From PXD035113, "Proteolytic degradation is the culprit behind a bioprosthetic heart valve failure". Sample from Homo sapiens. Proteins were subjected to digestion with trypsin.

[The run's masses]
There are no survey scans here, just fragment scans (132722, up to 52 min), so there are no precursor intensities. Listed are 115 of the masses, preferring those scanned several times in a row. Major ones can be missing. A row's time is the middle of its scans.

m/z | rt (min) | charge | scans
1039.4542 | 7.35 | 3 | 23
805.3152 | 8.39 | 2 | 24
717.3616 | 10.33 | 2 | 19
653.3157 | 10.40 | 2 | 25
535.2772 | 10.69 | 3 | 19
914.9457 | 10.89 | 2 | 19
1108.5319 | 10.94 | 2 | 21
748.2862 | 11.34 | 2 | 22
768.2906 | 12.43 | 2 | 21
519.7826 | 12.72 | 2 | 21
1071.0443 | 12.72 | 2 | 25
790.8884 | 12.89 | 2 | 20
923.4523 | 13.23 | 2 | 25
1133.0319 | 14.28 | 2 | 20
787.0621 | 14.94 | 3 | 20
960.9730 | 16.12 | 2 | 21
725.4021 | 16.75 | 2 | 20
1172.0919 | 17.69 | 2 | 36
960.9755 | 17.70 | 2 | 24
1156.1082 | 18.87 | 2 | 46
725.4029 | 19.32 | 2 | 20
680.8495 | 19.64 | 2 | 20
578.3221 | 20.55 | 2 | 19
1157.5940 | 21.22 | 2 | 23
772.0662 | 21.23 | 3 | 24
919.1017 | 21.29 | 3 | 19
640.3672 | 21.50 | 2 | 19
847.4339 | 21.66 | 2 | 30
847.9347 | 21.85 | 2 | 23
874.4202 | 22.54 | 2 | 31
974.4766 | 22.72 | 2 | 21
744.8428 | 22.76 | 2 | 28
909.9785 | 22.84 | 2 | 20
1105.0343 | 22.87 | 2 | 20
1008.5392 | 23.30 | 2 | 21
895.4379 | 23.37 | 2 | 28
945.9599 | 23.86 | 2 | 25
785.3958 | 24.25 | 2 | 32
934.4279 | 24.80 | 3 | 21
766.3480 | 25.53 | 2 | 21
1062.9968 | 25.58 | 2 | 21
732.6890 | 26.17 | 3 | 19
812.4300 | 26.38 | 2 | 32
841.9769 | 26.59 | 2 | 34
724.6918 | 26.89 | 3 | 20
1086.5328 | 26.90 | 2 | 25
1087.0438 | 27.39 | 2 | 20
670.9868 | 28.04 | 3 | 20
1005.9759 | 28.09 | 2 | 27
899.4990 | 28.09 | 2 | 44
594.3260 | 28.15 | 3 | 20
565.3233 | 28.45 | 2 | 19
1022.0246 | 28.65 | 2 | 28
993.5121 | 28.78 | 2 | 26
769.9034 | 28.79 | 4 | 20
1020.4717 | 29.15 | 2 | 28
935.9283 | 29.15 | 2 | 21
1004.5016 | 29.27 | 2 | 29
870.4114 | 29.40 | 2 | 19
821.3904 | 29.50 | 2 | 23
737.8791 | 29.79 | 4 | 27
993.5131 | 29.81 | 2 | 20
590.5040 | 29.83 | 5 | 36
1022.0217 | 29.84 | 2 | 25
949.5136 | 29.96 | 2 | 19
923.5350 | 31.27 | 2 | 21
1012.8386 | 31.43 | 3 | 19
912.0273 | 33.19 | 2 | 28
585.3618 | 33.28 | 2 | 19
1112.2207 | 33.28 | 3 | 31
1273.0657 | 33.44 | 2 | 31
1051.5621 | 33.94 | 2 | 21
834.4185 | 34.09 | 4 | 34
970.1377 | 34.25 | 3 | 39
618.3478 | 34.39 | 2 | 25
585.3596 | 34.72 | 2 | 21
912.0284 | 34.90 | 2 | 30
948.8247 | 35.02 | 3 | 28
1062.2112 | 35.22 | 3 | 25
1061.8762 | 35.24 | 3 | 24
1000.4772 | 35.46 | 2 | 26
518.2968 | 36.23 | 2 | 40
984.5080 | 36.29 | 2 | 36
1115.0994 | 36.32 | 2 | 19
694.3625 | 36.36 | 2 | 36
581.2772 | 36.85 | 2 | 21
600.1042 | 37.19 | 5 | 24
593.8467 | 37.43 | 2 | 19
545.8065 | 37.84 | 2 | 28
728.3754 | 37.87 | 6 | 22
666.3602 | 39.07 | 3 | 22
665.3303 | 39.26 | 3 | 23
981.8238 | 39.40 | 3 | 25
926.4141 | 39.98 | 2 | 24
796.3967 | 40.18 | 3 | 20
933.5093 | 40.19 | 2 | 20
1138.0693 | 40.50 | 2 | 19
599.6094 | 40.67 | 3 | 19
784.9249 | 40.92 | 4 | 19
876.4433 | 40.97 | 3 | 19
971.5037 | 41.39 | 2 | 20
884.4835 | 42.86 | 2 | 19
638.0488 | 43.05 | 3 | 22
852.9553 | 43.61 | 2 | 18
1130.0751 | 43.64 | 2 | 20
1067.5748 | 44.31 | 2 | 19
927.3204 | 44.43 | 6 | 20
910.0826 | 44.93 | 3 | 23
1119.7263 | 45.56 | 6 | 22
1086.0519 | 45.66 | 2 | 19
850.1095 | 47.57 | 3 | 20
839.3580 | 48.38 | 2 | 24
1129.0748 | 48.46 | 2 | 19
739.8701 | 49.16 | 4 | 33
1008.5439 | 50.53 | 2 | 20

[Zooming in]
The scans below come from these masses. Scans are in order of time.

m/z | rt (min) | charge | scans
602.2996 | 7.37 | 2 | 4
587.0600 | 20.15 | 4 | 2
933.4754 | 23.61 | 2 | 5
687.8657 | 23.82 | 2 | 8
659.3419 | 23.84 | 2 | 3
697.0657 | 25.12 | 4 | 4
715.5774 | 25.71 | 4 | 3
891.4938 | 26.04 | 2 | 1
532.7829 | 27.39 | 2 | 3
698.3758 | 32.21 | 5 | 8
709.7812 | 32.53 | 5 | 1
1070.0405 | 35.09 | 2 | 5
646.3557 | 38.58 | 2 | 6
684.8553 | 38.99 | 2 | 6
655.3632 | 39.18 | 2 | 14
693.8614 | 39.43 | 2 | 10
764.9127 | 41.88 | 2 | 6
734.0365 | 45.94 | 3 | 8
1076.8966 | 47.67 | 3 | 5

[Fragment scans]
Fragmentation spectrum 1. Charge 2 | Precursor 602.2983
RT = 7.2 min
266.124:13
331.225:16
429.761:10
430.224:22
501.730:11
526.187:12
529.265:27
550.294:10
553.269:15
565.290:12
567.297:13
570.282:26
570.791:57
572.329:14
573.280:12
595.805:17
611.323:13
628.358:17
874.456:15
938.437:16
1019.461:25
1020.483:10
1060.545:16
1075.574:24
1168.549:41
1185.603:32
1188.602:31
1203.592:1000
Sequence: ALC(+57.02)SGSPAERR
Conf.: fairly high, 90%
Alternatives: none close
Ion assignments: y2 331.225, y5 628.358, y8(2+) 430.224, y9 1019.461, y5-17 611.323, y9-17(2+) 501.730, p 1203.592

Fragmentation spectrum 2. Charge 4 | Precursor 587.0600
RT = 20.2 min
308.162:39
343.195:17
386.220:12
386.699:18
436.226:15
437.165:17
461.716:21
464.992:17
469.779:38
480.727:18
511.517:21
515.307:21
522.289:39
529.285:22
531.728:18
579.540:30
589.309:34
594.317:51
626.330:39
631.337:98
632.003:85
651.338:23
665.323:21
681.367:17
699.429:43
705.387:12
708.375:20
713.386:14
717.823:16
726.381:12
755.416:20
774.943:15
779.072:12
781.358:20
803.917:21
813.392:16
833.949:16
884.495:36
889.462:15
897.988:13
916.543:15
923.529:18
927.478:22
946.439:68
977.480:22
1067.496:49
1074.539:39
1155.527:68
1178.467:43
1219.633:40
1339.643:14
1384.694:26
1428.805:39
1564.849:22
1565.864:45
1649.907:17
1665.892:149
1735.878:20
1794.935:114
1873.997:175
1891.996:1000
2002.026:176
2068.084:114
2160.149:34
Sequence: (-17.03)-QLTQPETHFGREPAAAISRPR
Conf.: fairly high, 90%
Alternatives: none close
Ion assignments: y4 515.307, y6 699.429, y9(2+) 469.779, y14 1564.849, y14(3+) 522.289, y15 1665.892, y16 1794.935, y17 1891.996, y17(3+) 631.337, y13-18(2+) 705.387, y16-17(2+) 889.462, y17-18 1873.997, y18-18 2002.026, b3-18 308.162, b4-18 436.226

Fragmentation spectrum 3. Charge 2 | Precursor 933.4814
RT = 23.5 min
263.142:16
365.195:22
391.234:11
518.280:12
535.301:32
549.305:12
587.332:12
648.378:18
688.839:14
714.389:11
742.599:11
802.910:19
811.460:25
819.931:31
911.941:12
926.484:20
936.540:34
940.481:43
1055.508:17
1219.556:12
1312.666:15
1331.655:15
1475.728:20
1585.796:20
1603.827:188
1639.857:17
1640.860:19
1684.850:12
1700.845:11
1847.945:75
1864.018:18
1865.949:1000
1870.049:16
Sequence: INHGILYDEEKYKPF
Conf.: fairly high, 90%
Alternatives: none close
Ion assignments: y2 263.142, y3 391.234, y7 940.481, y10 1331.655, b3 365.195, b5 535.301, b6 648.378, b7 811.460, b8 926.484, b9 1055.508, b11 1312.666, b12 1475.728, b13 1603.827, b14 1700.845, b5-17 518.280, b13-18 1585.796, p 1865.949, internal EKYK 549.305

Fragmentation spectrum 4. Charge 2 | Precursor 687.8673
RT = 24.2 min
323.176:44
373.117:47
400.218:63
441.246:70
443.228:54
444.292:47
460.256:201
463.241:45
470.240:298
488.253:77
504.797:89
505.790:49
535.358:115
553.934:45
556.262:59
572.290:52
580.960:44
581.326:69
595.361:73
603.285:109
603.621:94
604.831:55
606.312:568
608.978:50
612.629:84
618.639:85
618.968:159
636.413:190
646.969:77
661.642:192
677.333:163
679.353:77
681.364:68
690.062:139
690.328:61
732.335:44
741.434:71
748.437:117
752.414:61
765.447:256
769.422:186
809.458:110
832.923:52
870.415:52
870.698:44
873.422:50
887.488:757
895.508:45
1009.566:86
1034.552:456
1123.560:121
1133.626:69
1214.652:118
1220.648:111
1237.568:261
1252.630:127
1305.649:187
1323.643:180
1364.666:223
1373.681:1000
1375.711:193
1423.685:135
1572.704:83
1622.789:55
Sequence: GPSVFPLAPSSKST
Conf.: fairly high, 90%
Alternatives: none close
Ion assignments: y6 606.312, y9 887.488, y10 1034.552, y11 1133.626, y12 1220.648, b5 488.253, b8 769.422, b4-18 323.176, b5-18 470.240, a5 460.256, a8 741.434, p-17(2+) 679.353, internal PSSK 400.218

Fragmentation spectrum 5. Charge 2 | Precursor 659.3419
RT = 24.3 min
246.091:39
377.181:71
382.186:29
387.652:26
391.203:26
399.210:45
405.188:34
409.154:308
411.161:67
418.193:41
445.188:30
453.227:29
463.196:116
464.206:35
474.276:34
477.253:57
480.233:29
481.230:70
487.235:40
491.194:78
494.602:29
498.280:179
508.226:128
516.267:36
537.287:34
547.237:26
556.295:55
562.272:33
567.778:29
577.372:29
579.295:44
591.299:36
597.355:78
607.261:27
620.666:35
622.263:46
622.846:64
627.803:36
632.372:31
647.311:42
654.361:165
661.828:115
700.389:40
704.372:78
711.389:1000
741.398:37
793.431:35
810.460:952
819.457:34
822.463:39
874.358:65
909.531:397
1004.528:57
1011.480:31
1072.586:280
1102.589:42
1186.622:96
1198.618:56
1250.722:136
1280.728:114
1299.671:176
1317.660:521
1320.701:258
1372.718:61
Sequence: MNYVVGGVVSHR
Conf.: high, 99%
Alternatives: none close
Ion assignments: y3 399.210, y4 498.280, y5 597.355, y6 654.361, y7 711.389, y8 810.460, y9 909.531, y10 1072.586, y11 1186.622, b2 246.091, b3 409.154, b4 508.226, y3-17 382.186, y8-17 793.431, b4-17 491.194, internal NYV 377.181

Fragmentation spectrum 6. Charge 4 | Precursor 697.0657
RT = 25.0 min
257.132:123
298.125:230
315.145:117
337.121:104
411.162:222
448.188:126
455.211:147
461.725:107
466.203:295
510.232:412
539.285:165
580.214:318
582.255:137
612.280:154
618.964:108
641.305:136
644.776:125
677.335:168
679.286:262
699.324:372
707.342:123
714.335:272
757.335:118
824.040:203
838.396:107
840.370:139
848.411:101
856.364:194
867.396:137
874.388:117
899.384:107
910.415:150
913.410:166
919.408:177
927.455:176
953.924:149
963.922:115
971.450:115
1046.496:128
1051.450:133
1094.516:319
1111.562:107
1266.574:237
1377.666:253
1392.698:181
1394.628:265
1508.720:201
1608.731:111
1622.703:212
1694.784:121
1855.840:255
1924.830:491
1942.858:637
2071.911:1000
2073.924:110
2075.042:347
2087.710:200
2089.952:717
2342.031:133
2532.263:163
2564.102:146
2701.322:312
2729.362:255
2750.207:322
Sequence: WQEGN(-17.03)VFSC(+57.02)SVMHEALHNHYTQK
Conf.: very low, 35%
Alternatives: none close
Ion assignments: y4 539.285, y7 927.455, y9 1111.562, y11 1377.666, y12 1508.720, y14 1694.784, y16(2+) 971.450, y18(2+) 1094.516, y20 2342.031, b2 315.145, y7-17 910.415, y7-18(2+) 455.211, y15-17(2+) 919.408, y16-17 1924.830, y17-17 2071.911, b5-18 580.214, b6-18 679.286

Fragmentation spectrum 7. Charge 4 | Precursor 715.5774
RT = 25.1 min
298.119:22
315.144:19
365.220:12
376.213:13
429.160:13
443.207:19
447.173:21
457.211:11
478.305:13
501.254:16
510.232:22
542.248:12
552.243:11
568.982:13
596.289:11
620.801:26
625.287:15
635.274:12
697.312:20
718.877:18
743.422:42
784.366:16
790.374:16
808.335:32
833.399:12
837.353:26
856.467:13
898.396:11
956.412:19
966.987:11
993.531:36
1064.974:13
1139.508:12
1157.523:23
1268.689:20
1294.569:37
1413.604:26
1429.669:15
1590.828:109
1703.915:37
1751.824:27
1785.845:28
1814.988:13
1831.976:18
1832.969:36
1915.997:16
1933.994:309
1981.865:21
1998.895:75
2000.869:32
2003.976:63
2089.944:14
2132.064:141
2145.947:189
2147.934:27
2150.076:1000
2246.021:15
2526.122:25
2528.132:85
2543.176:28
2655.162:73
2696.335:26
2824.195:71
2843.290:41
Sequence: WQEGNVFSC(+57.02)SVMH(+57.02)EALHNHYTQK
Conf.: very low, 25%
Alternatives: WQEGNVFSC(+57.02)SVM(+57.02)HEALHNHYTQK (very low, 10%)
Ion assignments, assuming the first: y3 376.213, y6 790.374, y10(2+) 620.801, y14 1751.824, y16 1998.895, y17 2145.947, b2 315.144, b11 1294.569, y16-17 1981.865, y17-17(2+) 1064.974, y21-17 2528.132, y22-18 2655.162, b2-17 298.119

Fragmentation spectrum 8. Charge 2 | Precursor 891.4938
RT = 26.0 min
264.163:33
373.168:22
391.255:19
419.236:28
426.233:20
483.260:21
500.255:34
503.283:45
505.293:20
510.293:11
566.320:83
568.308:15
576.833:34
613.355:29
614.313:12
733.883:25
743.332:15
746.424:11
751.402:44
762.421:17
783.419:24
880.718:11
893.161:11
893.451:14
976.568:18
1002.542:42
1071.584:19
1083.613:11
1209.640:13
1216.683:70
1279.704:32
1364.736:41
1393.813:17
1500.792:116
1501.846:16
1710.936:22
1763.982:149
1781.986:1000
Sequence: APIHFTIEKLELNEK
Conf.: fairly high, 90%
Alternatives: none close
Ion assignments: y4 503.283, y8 1002.542, y10 1216.683, y12 1500.792, y14 1710.936, b4 419.236, b11 1279.704, y3-17 373.168, y5-18 614.313, b7-18 762.421, b9-18(2+) 510.293

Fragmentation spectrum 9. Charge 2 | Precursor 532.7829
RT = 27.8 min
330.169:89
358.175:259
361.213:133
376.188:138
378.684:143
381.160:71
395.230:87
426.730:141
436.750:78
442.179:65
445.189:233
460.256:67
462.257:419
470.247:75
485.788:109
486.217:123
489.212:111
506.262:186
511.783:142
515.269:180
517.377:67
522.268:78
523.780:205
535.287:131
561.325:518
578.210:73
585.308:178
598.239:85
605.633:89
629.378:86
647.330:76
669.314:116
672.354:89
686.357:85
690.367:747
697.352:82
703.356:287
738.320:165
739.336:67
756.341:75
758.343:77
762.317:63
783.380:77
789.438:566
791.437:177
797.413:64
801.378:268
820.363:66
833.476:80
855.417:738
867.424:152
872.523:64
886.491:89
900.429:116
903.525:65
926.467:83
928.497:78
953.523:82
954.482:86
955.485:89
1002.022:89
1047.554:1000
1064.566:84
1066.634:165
Sequence: QFVEVTDVK
Conf.: high, 99%
Alternatives: none close
Ion assignments: y3 361.213, y4 462.257, y5 561.325, y6 690.367, y7 789.438, y6-18 672.354, b3-17 358.175, b5-18 585.308, b6-18 686.357, b7-18 801.378, p-18(2+) 523.780, p 1064.566, internal EVT 330.169, internal FVE 376.188

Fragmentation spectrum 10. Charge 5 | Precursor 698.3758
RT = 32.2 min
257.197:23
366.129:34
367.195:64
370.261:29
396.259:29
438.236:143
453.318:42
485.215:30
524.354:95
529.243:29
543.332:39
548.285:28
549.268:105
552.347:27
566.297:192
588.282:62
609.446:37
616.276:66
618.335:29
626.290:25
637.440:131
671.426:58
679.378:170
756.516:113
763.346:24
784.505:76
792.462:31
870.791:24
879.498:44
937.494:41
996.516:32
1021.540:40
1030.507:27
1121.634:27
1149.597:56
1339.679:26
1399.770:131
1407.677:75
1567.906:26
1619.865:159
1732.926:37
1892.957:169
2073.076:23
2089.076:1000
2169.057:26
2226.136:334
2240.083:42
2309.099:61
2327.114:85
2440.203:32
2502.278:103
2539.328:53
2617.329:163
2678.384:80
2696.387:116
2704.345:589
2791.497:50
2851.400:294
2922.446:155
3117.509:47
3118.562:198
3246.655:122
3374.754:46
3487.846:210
Sequence: LKKPVAFSDYIHPVC(+57.02)LPDRETAASLLQAGYK
Conf.: high, 99%
Alternatives: none close
Ion assignments: y3 367.195, y4 438.236, y5 566.297, y6 679.378, y7 792.462, y8 879.498, y16 1732.926, y17 1892.957, y18(2+) 996.516, y19 2089.076, y20 2226.136, y22 2502.278, y23 2617.329, y24 2704.345, y25 2851.400, y26 2922.446, y28 3118.562, y29 3246.655, y30 3374.754, b6 637.440, b7 784.505, b12 1399.770, b24 2696.387, y5-17 549.268, b24-18 2678.384, b24-18(2+) 1339.679, a6 609.446, a7 756.516, p 3487.846, internal KK 257.197, internal SDY 366.129, internal KPVA 396.259, internal KKPV 453.318, internal DYIH 529.243

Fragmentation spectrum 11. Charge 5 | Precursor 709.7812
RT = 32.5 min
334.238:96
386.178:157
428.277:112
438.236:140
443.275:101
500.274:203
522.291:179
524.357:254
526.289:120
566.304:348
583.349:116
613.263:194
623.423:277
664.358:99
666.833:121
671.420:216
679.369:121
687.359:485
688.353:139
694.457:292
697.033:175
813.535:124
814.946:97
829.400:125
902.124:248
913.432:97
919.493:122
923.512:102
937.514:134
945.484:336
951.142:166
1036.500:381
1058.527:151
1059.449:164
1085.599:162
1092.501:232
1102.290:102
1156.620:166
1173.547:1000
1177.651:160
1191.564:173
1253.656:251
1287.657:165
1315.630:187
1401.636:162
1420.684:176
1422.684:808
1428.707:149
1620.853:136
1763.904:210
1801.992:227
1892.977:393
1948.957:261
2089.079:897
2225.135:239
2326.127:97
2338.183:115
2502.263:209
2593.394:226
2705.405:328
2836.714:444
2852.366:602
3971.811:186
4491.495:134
Sequence: (+57.02)-LKKPVAFSDYIHPVC(+57.02)LPDRETAASLLQAGYK
Conf.: very low, 30%
Alternatives: none close
Ion assignments: y4 438.236, y5 566.304, y6 679.369, y17 1892.977, y19 2089.079, y19(3+) 697.033, y22 2502.263, y24(3+) 902.124, y25(3+) 951.142, b4 524.357, b5 623.423, b6 694.457, b9(2+) 522.291, b21-18(2+) 1253.656

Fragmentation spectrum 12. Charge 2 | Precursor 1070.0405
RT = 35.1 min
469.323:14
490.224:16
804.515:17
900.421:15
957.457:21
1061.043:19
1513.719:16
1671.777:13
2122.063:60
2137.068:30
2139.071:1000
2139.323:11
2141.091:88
Sequence: ILLQGTPVAQMT(-18.01)EDAVDAER
Conf.: very low, 15%
Alternatives: ILLQGTPVAQMTED(-18.01)AVDAER (very low, 10%); ILLQGTPVAQMTE(-18.01)DAVDAER (very low, 10%)
Ion assignments, assuming the first: y4 490.224, y14 1513.719, y16 1671.777, y17(2+) 900.421, p-18(2+) 1061.043, p 2139.071

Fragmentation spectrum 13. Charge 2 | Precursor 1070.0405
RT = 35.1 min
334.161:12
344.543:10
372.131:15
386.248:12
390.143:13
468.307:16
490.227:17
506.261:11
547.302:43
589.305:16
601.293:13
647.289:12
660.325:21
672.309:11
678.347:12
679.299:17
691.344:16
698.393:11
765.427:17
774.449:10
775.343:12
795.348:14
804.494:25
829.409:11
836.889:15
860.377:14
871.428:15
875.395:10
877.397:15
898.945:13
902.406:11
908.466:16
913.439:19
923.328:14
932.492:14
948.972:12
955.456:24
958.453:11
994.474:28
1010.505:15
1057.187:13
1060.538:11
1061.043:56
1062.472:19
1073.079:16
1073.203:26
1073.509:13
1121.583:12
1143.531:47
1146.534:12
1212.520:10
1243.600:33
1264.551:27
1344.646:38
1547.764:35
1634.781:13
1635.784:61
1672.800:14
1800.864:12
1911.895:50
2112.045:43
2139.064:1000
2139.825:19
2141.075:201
Sequence: ILLQGT(-18.01)PVAQMTEDAVDAER
Conf.: very low, 35%
Alternatives: none close
Ion assignments: y4 490.227, y5 589.305, y6 660.325, y7 775.343, y11 1264.551, b8 804.494, p-18(2+) 1061.043, p 2139.064

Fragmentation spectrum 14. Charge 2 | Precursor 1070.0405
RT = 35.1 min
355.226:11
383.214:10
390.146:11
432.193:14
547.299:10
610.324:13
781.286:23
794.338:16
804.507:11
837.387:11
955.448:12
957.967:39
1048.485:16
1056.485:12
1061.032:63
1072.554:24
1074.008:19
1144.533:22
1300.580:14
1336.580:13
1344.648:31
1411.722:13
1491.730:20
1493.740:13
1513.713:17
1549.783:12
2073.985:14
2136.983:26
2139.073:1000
Sequence: ILLQGTPVAQMT(-18.01)EDAVDAER
Conf.: very low, 10%
Alternatives: ILLQGTPVAQMTEDAVD(-18.01)AER (very low, 5%); ILLQGTPVAQMTED(-18.01)AVDAER (very low, 5%); ILLQGTPVAQMTE(-18.01)DAVDAER (very low, 5%)
Ion assignments, assuming the first: y14 1513.713, b8-18 804.507, p-18(2+) 1061.032, p 2139.073

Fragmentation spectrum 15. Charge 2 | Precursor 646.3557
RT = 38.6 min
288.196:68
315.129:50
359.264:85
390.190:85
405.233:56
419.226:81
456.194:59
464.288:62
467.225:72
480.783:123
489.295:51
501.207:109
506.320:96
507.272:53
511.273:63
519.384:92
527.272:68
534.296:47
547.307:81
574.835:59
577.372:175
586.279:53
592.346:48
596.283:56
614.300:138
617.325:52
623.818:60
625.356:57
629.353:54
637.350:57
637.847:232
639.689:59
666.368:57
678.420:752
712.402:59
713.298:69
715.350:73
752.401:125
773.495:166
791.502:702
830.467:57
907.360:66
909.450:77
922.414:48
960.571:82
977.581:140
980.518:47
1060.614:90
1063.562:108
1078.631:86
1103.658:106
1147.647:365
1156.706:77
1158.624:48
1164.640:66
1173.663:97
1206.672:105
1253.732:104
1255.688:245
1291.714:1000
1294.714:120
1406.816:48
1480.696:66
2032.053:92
Sequence: GSS(-18.01)TWLTAFVLK
Conf.: low, 50%
Alternatives: GSST(-18.01)WLTAFVLK (very low, 25%); GS(-18.01)STWLTAFVLK (very low, 15%)
Ion assignments, assuming the first: y3 359.264, y5 577.372, y6 678.420, y7 791.502, y8 977.581, y8(2+) 489.295, y9 1078.631, y10 1147.647, b4 315.129, b5 501.207, b6 614.300, b7 715.350, y7-18 773.495, y8-17 960.571, y8-17(2+) 480.783, y9-18 1060.614, b6-18 596.283, p-18(2+) 637.350, p-17(2+) 637.847, internal TAFV 419.226

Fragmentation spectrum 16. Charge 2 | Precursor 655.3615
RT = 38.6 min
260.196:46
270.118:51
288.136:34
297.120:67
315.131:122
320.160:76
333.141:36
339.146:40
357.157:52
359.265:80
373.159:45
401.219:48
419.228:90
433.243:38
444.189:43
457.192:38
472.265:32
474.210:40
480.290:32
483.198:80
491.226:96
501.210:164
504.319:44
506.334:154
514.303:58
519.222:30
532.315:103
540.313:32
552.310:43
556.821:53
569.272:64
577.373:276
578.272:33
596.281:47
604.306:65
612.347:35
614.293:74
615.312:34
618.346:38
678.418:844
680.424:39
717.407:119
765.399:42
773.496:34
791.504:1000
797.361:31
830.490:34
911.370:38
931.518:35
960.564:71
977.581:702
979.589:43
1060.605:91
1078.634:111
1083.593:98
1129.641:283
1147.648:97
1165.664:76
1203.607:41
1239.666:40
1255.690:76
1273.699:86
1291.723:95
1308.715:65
Sequence: GSSTWLTAFVLK
Conf.: high, 99%
Alternatives: none close
Ion assignments: y2 260.196, y3 359.265, y4 506.334, y5 577.373, y6 678.418, y7 791.504, y8 977.581, y9 1078.634, y10 1165.664, b4 333.141, b5 519.222, y7-18 773.496, y8-17 960.564, y8-18(2+) 480.290, y9-18 1060.605, y10-18 1147.648, y11-17(2+) 618.346, b4-18 315.131, b5-18 501.210, b6-18 614.293, a5 491.226, internal TW 288.136, internal TAF 320.160, internal TWL 401.219, internal TAFV 419.228, internal LTAF 433.243

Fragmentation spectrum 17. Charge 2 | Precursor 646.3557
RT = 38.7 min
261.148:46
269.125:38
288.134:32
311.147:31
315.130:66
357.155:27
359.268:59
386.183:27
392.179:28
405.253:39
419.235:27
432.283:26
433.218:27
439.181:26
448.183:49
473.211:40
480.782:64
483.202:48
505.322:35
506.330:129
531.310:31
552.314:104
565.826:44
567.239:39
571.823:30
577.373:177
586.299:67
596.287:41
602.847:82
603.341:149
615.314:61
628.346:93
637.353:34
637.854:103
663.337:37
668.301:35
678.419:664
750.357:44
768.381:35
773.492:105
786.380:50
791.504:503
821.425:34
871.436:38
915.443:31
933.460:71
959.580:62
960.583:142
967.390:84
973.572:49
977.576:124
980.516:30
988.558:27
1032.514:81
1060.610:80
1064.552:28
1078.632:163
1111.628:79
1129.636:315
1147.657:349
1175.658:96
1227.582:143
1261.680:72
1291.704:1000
Relative to scan 16, the neutral mass is about 18.01 Da lighter. The peaks in common include scan 16's y3, y4, y5, y6, y7, y8 and y9. Shifted by that mass: that scan's b4 to 315.130, y10 to 1147.657.
Sequence: GSS(-18.01)TWLTAFVLK
Conf.: medium, 75%
Alternatives: GSST(-18.01)WLTAFVLK (very low, 10%)
Ion assignments, assuming the first: y3 359.268, y4 506.330, y5 577.373, y6 678.419, y7 791.504, y8 977.576, y9 1078.632, y10 1147.657, b4 315.130, b8 786.380, b9 933.460, b10 1032.514, y7-18 773.492, y8-18 959.580, y8-17(2+) 480.782, y9-18 1060.610, y9-17(2+) 531.310, y10-18 1129.636, y10-17(2+) 565.826, b5-18 483.202, b6-18 596.287, b8-18 768.381, b9-18 915.443, p-18(2+) 637.353, p-17(2+) 637.854, p 1291.704, internal TW 288.134, internal S(-18.01)TW 357.155

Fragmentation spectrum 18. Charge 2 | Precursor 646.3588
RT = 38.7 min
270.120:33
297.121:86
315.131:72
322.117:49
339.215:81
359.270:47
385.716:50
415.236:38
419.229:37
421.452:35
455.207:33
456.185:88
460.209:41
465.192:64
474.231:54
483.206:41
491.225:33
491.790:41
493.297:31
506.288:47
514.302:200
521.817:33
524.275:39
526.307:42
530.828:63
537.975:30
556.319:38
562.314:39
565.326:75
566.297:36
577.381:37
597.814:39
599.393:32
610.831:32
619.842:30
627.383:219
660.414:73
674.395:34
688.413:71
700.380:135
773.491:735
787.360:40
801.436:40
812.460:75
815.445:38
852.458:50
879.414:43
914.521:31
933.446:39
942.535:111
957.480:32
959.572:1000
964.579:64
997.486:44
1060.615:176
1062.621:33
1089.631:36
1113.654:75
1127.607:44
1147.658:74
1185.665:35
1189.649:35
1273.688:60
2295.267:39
Relative to scan 16, this peptide measures about 18.01 Da lighter. The peaks in common include that scan's y3 and y5. Moved by the same mass: scan 16's y6 to 660.414, y7 to 773.491, y8 to 959.572, y9 to 1060.615, y10 to 1147.658.
Sequence: GSSTWLT(-18.01)AFVLK
Conf.: fairly high, 90%
Alternatives: none close
Ion assignments: y3 359.270, y5 577.381, y6 660.414, y7 773.491, y8 959.572, y9 1060.615, y10 1147.658, b9 933.446, y8-17 942.535, y9-18(2+) 521.817, y10-18(2+) 565.326, b4-18 315.131, b11-18 1127.607, internal LT(-18.01)AF 415.236

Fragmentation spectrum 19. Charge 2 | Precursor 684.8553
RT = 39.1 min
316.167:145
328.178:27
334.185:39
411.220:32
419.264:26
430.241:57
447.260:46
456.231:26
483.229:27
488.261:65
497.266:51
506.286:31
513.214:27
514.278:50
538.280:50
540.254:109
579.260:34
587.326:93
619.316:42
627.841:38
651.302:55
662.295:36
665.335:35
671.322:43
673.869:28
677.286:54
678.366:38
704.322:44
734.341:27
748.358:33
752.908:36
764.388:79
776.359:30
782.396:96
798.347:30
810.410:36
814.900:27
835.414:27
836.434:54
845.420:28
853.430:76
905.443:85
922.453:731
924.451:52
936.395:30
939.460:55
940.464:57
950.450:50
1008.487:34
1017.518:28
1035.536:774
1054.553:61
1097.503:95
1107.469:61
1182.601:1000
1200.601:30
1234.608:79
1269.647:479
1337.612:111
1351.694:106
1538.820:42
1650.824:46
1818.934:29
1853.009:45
Sequence: no reliable match

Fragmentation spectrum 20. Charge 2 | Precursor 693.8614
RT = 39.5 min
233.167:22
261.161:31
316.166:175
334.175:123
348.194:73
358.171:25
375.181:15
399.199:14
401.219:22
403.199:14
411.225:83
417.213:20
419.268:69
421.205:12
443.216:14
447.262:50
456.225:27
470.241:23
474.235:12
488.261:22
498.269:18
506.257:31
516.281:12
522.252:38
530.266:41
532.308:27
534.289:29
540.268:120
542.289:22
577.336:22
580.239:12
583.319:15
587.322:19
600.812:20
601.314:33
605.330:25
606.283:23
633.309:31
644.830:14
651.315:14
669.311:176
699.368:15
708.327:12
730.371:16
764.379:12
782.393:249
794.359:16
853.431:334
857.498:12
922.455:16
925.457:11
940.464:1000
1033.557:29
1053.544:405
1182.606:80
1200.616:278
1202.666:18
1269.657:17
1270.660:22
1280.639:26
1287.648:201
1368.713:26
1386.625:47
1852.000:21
Sequence: VSFLSALEEYTK
Conf.: high, 99%
Alternatives: none close
Ion assignments: y3 411.225, y4 540.268, y5 669.311, y6 782.393, y7 853.431, y8 940.464, y9 1053.544, y10 1200.616, y10(2+) 600.812, y11 1287.648, b3 334.175, b4 447.262, b5 534.289, b6 605.330, y4-18 522.252, y6-18 764.379, y8-18 922.455, y10-18 1182.606, b3-18 316.166, b5-18 516.281, b6-18 587.322, a4 419.268, a6 577.336, internal FL-28 233.167, internal FL 261.161, internal SFL 348.194, internal ALEE 443.216

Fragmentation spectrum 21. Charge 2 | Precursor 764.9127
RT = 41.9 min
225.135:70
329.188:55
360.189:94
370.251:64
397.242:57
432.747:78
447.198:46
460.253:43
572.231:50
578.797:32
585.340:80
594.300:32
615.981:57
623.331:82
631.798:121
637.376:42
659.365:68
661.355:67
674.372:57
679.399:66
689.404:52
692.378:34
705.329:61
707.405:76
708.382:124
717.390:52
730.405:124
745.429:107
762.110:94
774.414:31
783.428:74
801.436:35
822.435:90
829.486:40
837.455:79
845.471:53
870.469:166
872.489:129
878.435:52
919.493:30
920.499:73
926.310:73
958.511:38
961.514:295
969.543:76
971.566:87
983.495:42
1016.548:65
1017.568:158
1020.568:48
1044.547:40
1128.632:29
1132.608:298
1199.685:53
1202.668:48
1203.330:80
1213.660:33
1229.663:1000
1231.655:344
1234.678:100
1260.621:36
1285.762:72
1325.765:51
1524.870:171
Sequence: IWPYVYAFLQTK
Conf.: high, 99%
Alternatives: none close
Ion assignments: y6 707.405, y7 870.469, y8 969.543, y9 1132.608, y10 1229.663, y11(2+) 708.382, b5 659.365, y6-18 689.404

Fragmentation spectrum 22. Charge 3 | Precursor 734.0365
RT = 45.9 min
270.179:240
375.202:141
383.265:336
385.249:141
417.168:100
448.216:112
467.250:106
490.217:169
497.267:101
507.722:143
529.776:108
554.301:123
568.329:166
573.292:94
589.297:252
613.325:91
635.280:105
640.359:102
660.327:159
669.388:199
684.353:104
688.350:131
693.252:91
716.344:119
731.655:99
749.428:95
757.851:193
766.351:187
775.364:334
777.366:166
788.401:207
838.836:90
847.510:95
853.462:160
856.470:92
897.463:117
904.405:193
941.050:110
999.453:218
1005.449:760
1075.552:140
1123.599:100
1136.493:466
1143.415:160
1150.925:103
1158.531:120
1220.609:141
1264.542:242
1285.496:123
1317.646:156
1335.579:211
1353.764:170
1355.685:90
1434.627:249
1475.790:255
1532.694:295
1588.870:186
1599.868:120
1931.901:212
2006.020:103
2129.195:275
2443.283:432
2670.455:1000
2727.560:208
Sequence: (+43.01)-ILLQGTPVAQMTEDAVDAER
Conf.: fairly high, 85%
Alternatives: none close
Ion assignments: y3 375.202, y4 490.217, y5 589.297, y6 660.327, y7 775.364, y8 904.405, y9 1005.449, y10 1136.493, y11 1264.542, y12 1335.579, y13 1434.627, y14(2+) 766.351, b2 270.179, b3 383.265, b6 669.388, y14-17(2+) 757.851, b7-17 749.428, b8-18 847.510

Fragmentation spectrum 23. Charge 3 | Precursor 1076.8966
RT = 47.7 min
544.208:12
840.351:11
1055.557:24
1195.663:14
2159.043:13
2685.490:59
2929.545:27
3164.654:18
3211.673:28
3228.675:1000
Sequence: PSDPM(+15.99)PQAPALWIETTAYALLHLLLHEGK
Conf.: very low, 30%
Alternatives: PSDP(+15.99)MPQAPALWIETTAYALLHLLLHEGK (very low, 15%); P(+15.99)SDPMPQAPALWIETTAYALLHLLLHEGK (very low, 10%)
Ion assignments, assuming the first: y24 2685.490, y26 2929.545, b5 544.208, b8 840.351, p-64(3+) 1055.557, p 3228.675

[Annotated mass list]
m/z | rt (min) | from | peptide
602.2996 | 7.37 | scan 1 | ALC(+57.02)SGSPAERR
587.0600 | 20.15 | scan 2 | (-17.03)-QLTQPETHFGREPAAAISRPR
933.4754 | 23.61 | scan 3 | INHGILYDEEKYKPF
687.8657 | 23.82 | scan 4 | GPSVFPLAPSSKST
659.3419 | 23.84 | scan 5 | MNYVVGGVVSHR
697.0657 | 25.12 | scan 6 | WQEGN(-17.03)VFSC(+57.02)SVMHEALHNHYTQK (only a guess)
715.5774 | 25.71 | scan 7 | WQEGNVFSC(+57.02)SVMH(+57.02)EALHNHYTQK (only a guess)
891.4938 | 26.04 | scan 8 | APIHFTIEKLELNEK
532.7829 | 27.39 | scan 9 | QFVEVTDVK
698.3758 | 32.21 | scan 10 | LKKPVAFSDYIHPVC(+57.02)LPDRETAASLLQAGYK
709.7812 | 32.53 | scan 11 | (+57.02)-LKKPVAFSDYIHPVC(+57.02)LPDRETAASLLQAGYK (only a guess)
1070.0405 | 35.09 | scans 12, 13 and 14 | ILLQGT(-18.01)PVAQMTEDAVDAER (only a guess)
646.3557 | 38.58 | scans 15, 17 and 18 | GSSTWLT(-18.01)AFVLK
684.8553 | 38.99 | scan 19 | unknown
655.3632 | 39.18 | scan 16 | GSSTWLTAFVLK
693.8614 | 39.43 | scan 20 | VSFLSALEEYTK
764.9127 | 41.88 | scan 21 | IWPYVYAFLQTK
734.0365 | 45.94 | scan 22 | (+43.01)-ILLQGTPVAQMTEDAVDAER
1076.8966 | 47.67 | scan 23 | PSDPM(+15.99)PQAPALWIETTAYALLHLLLHEGK (only a guess)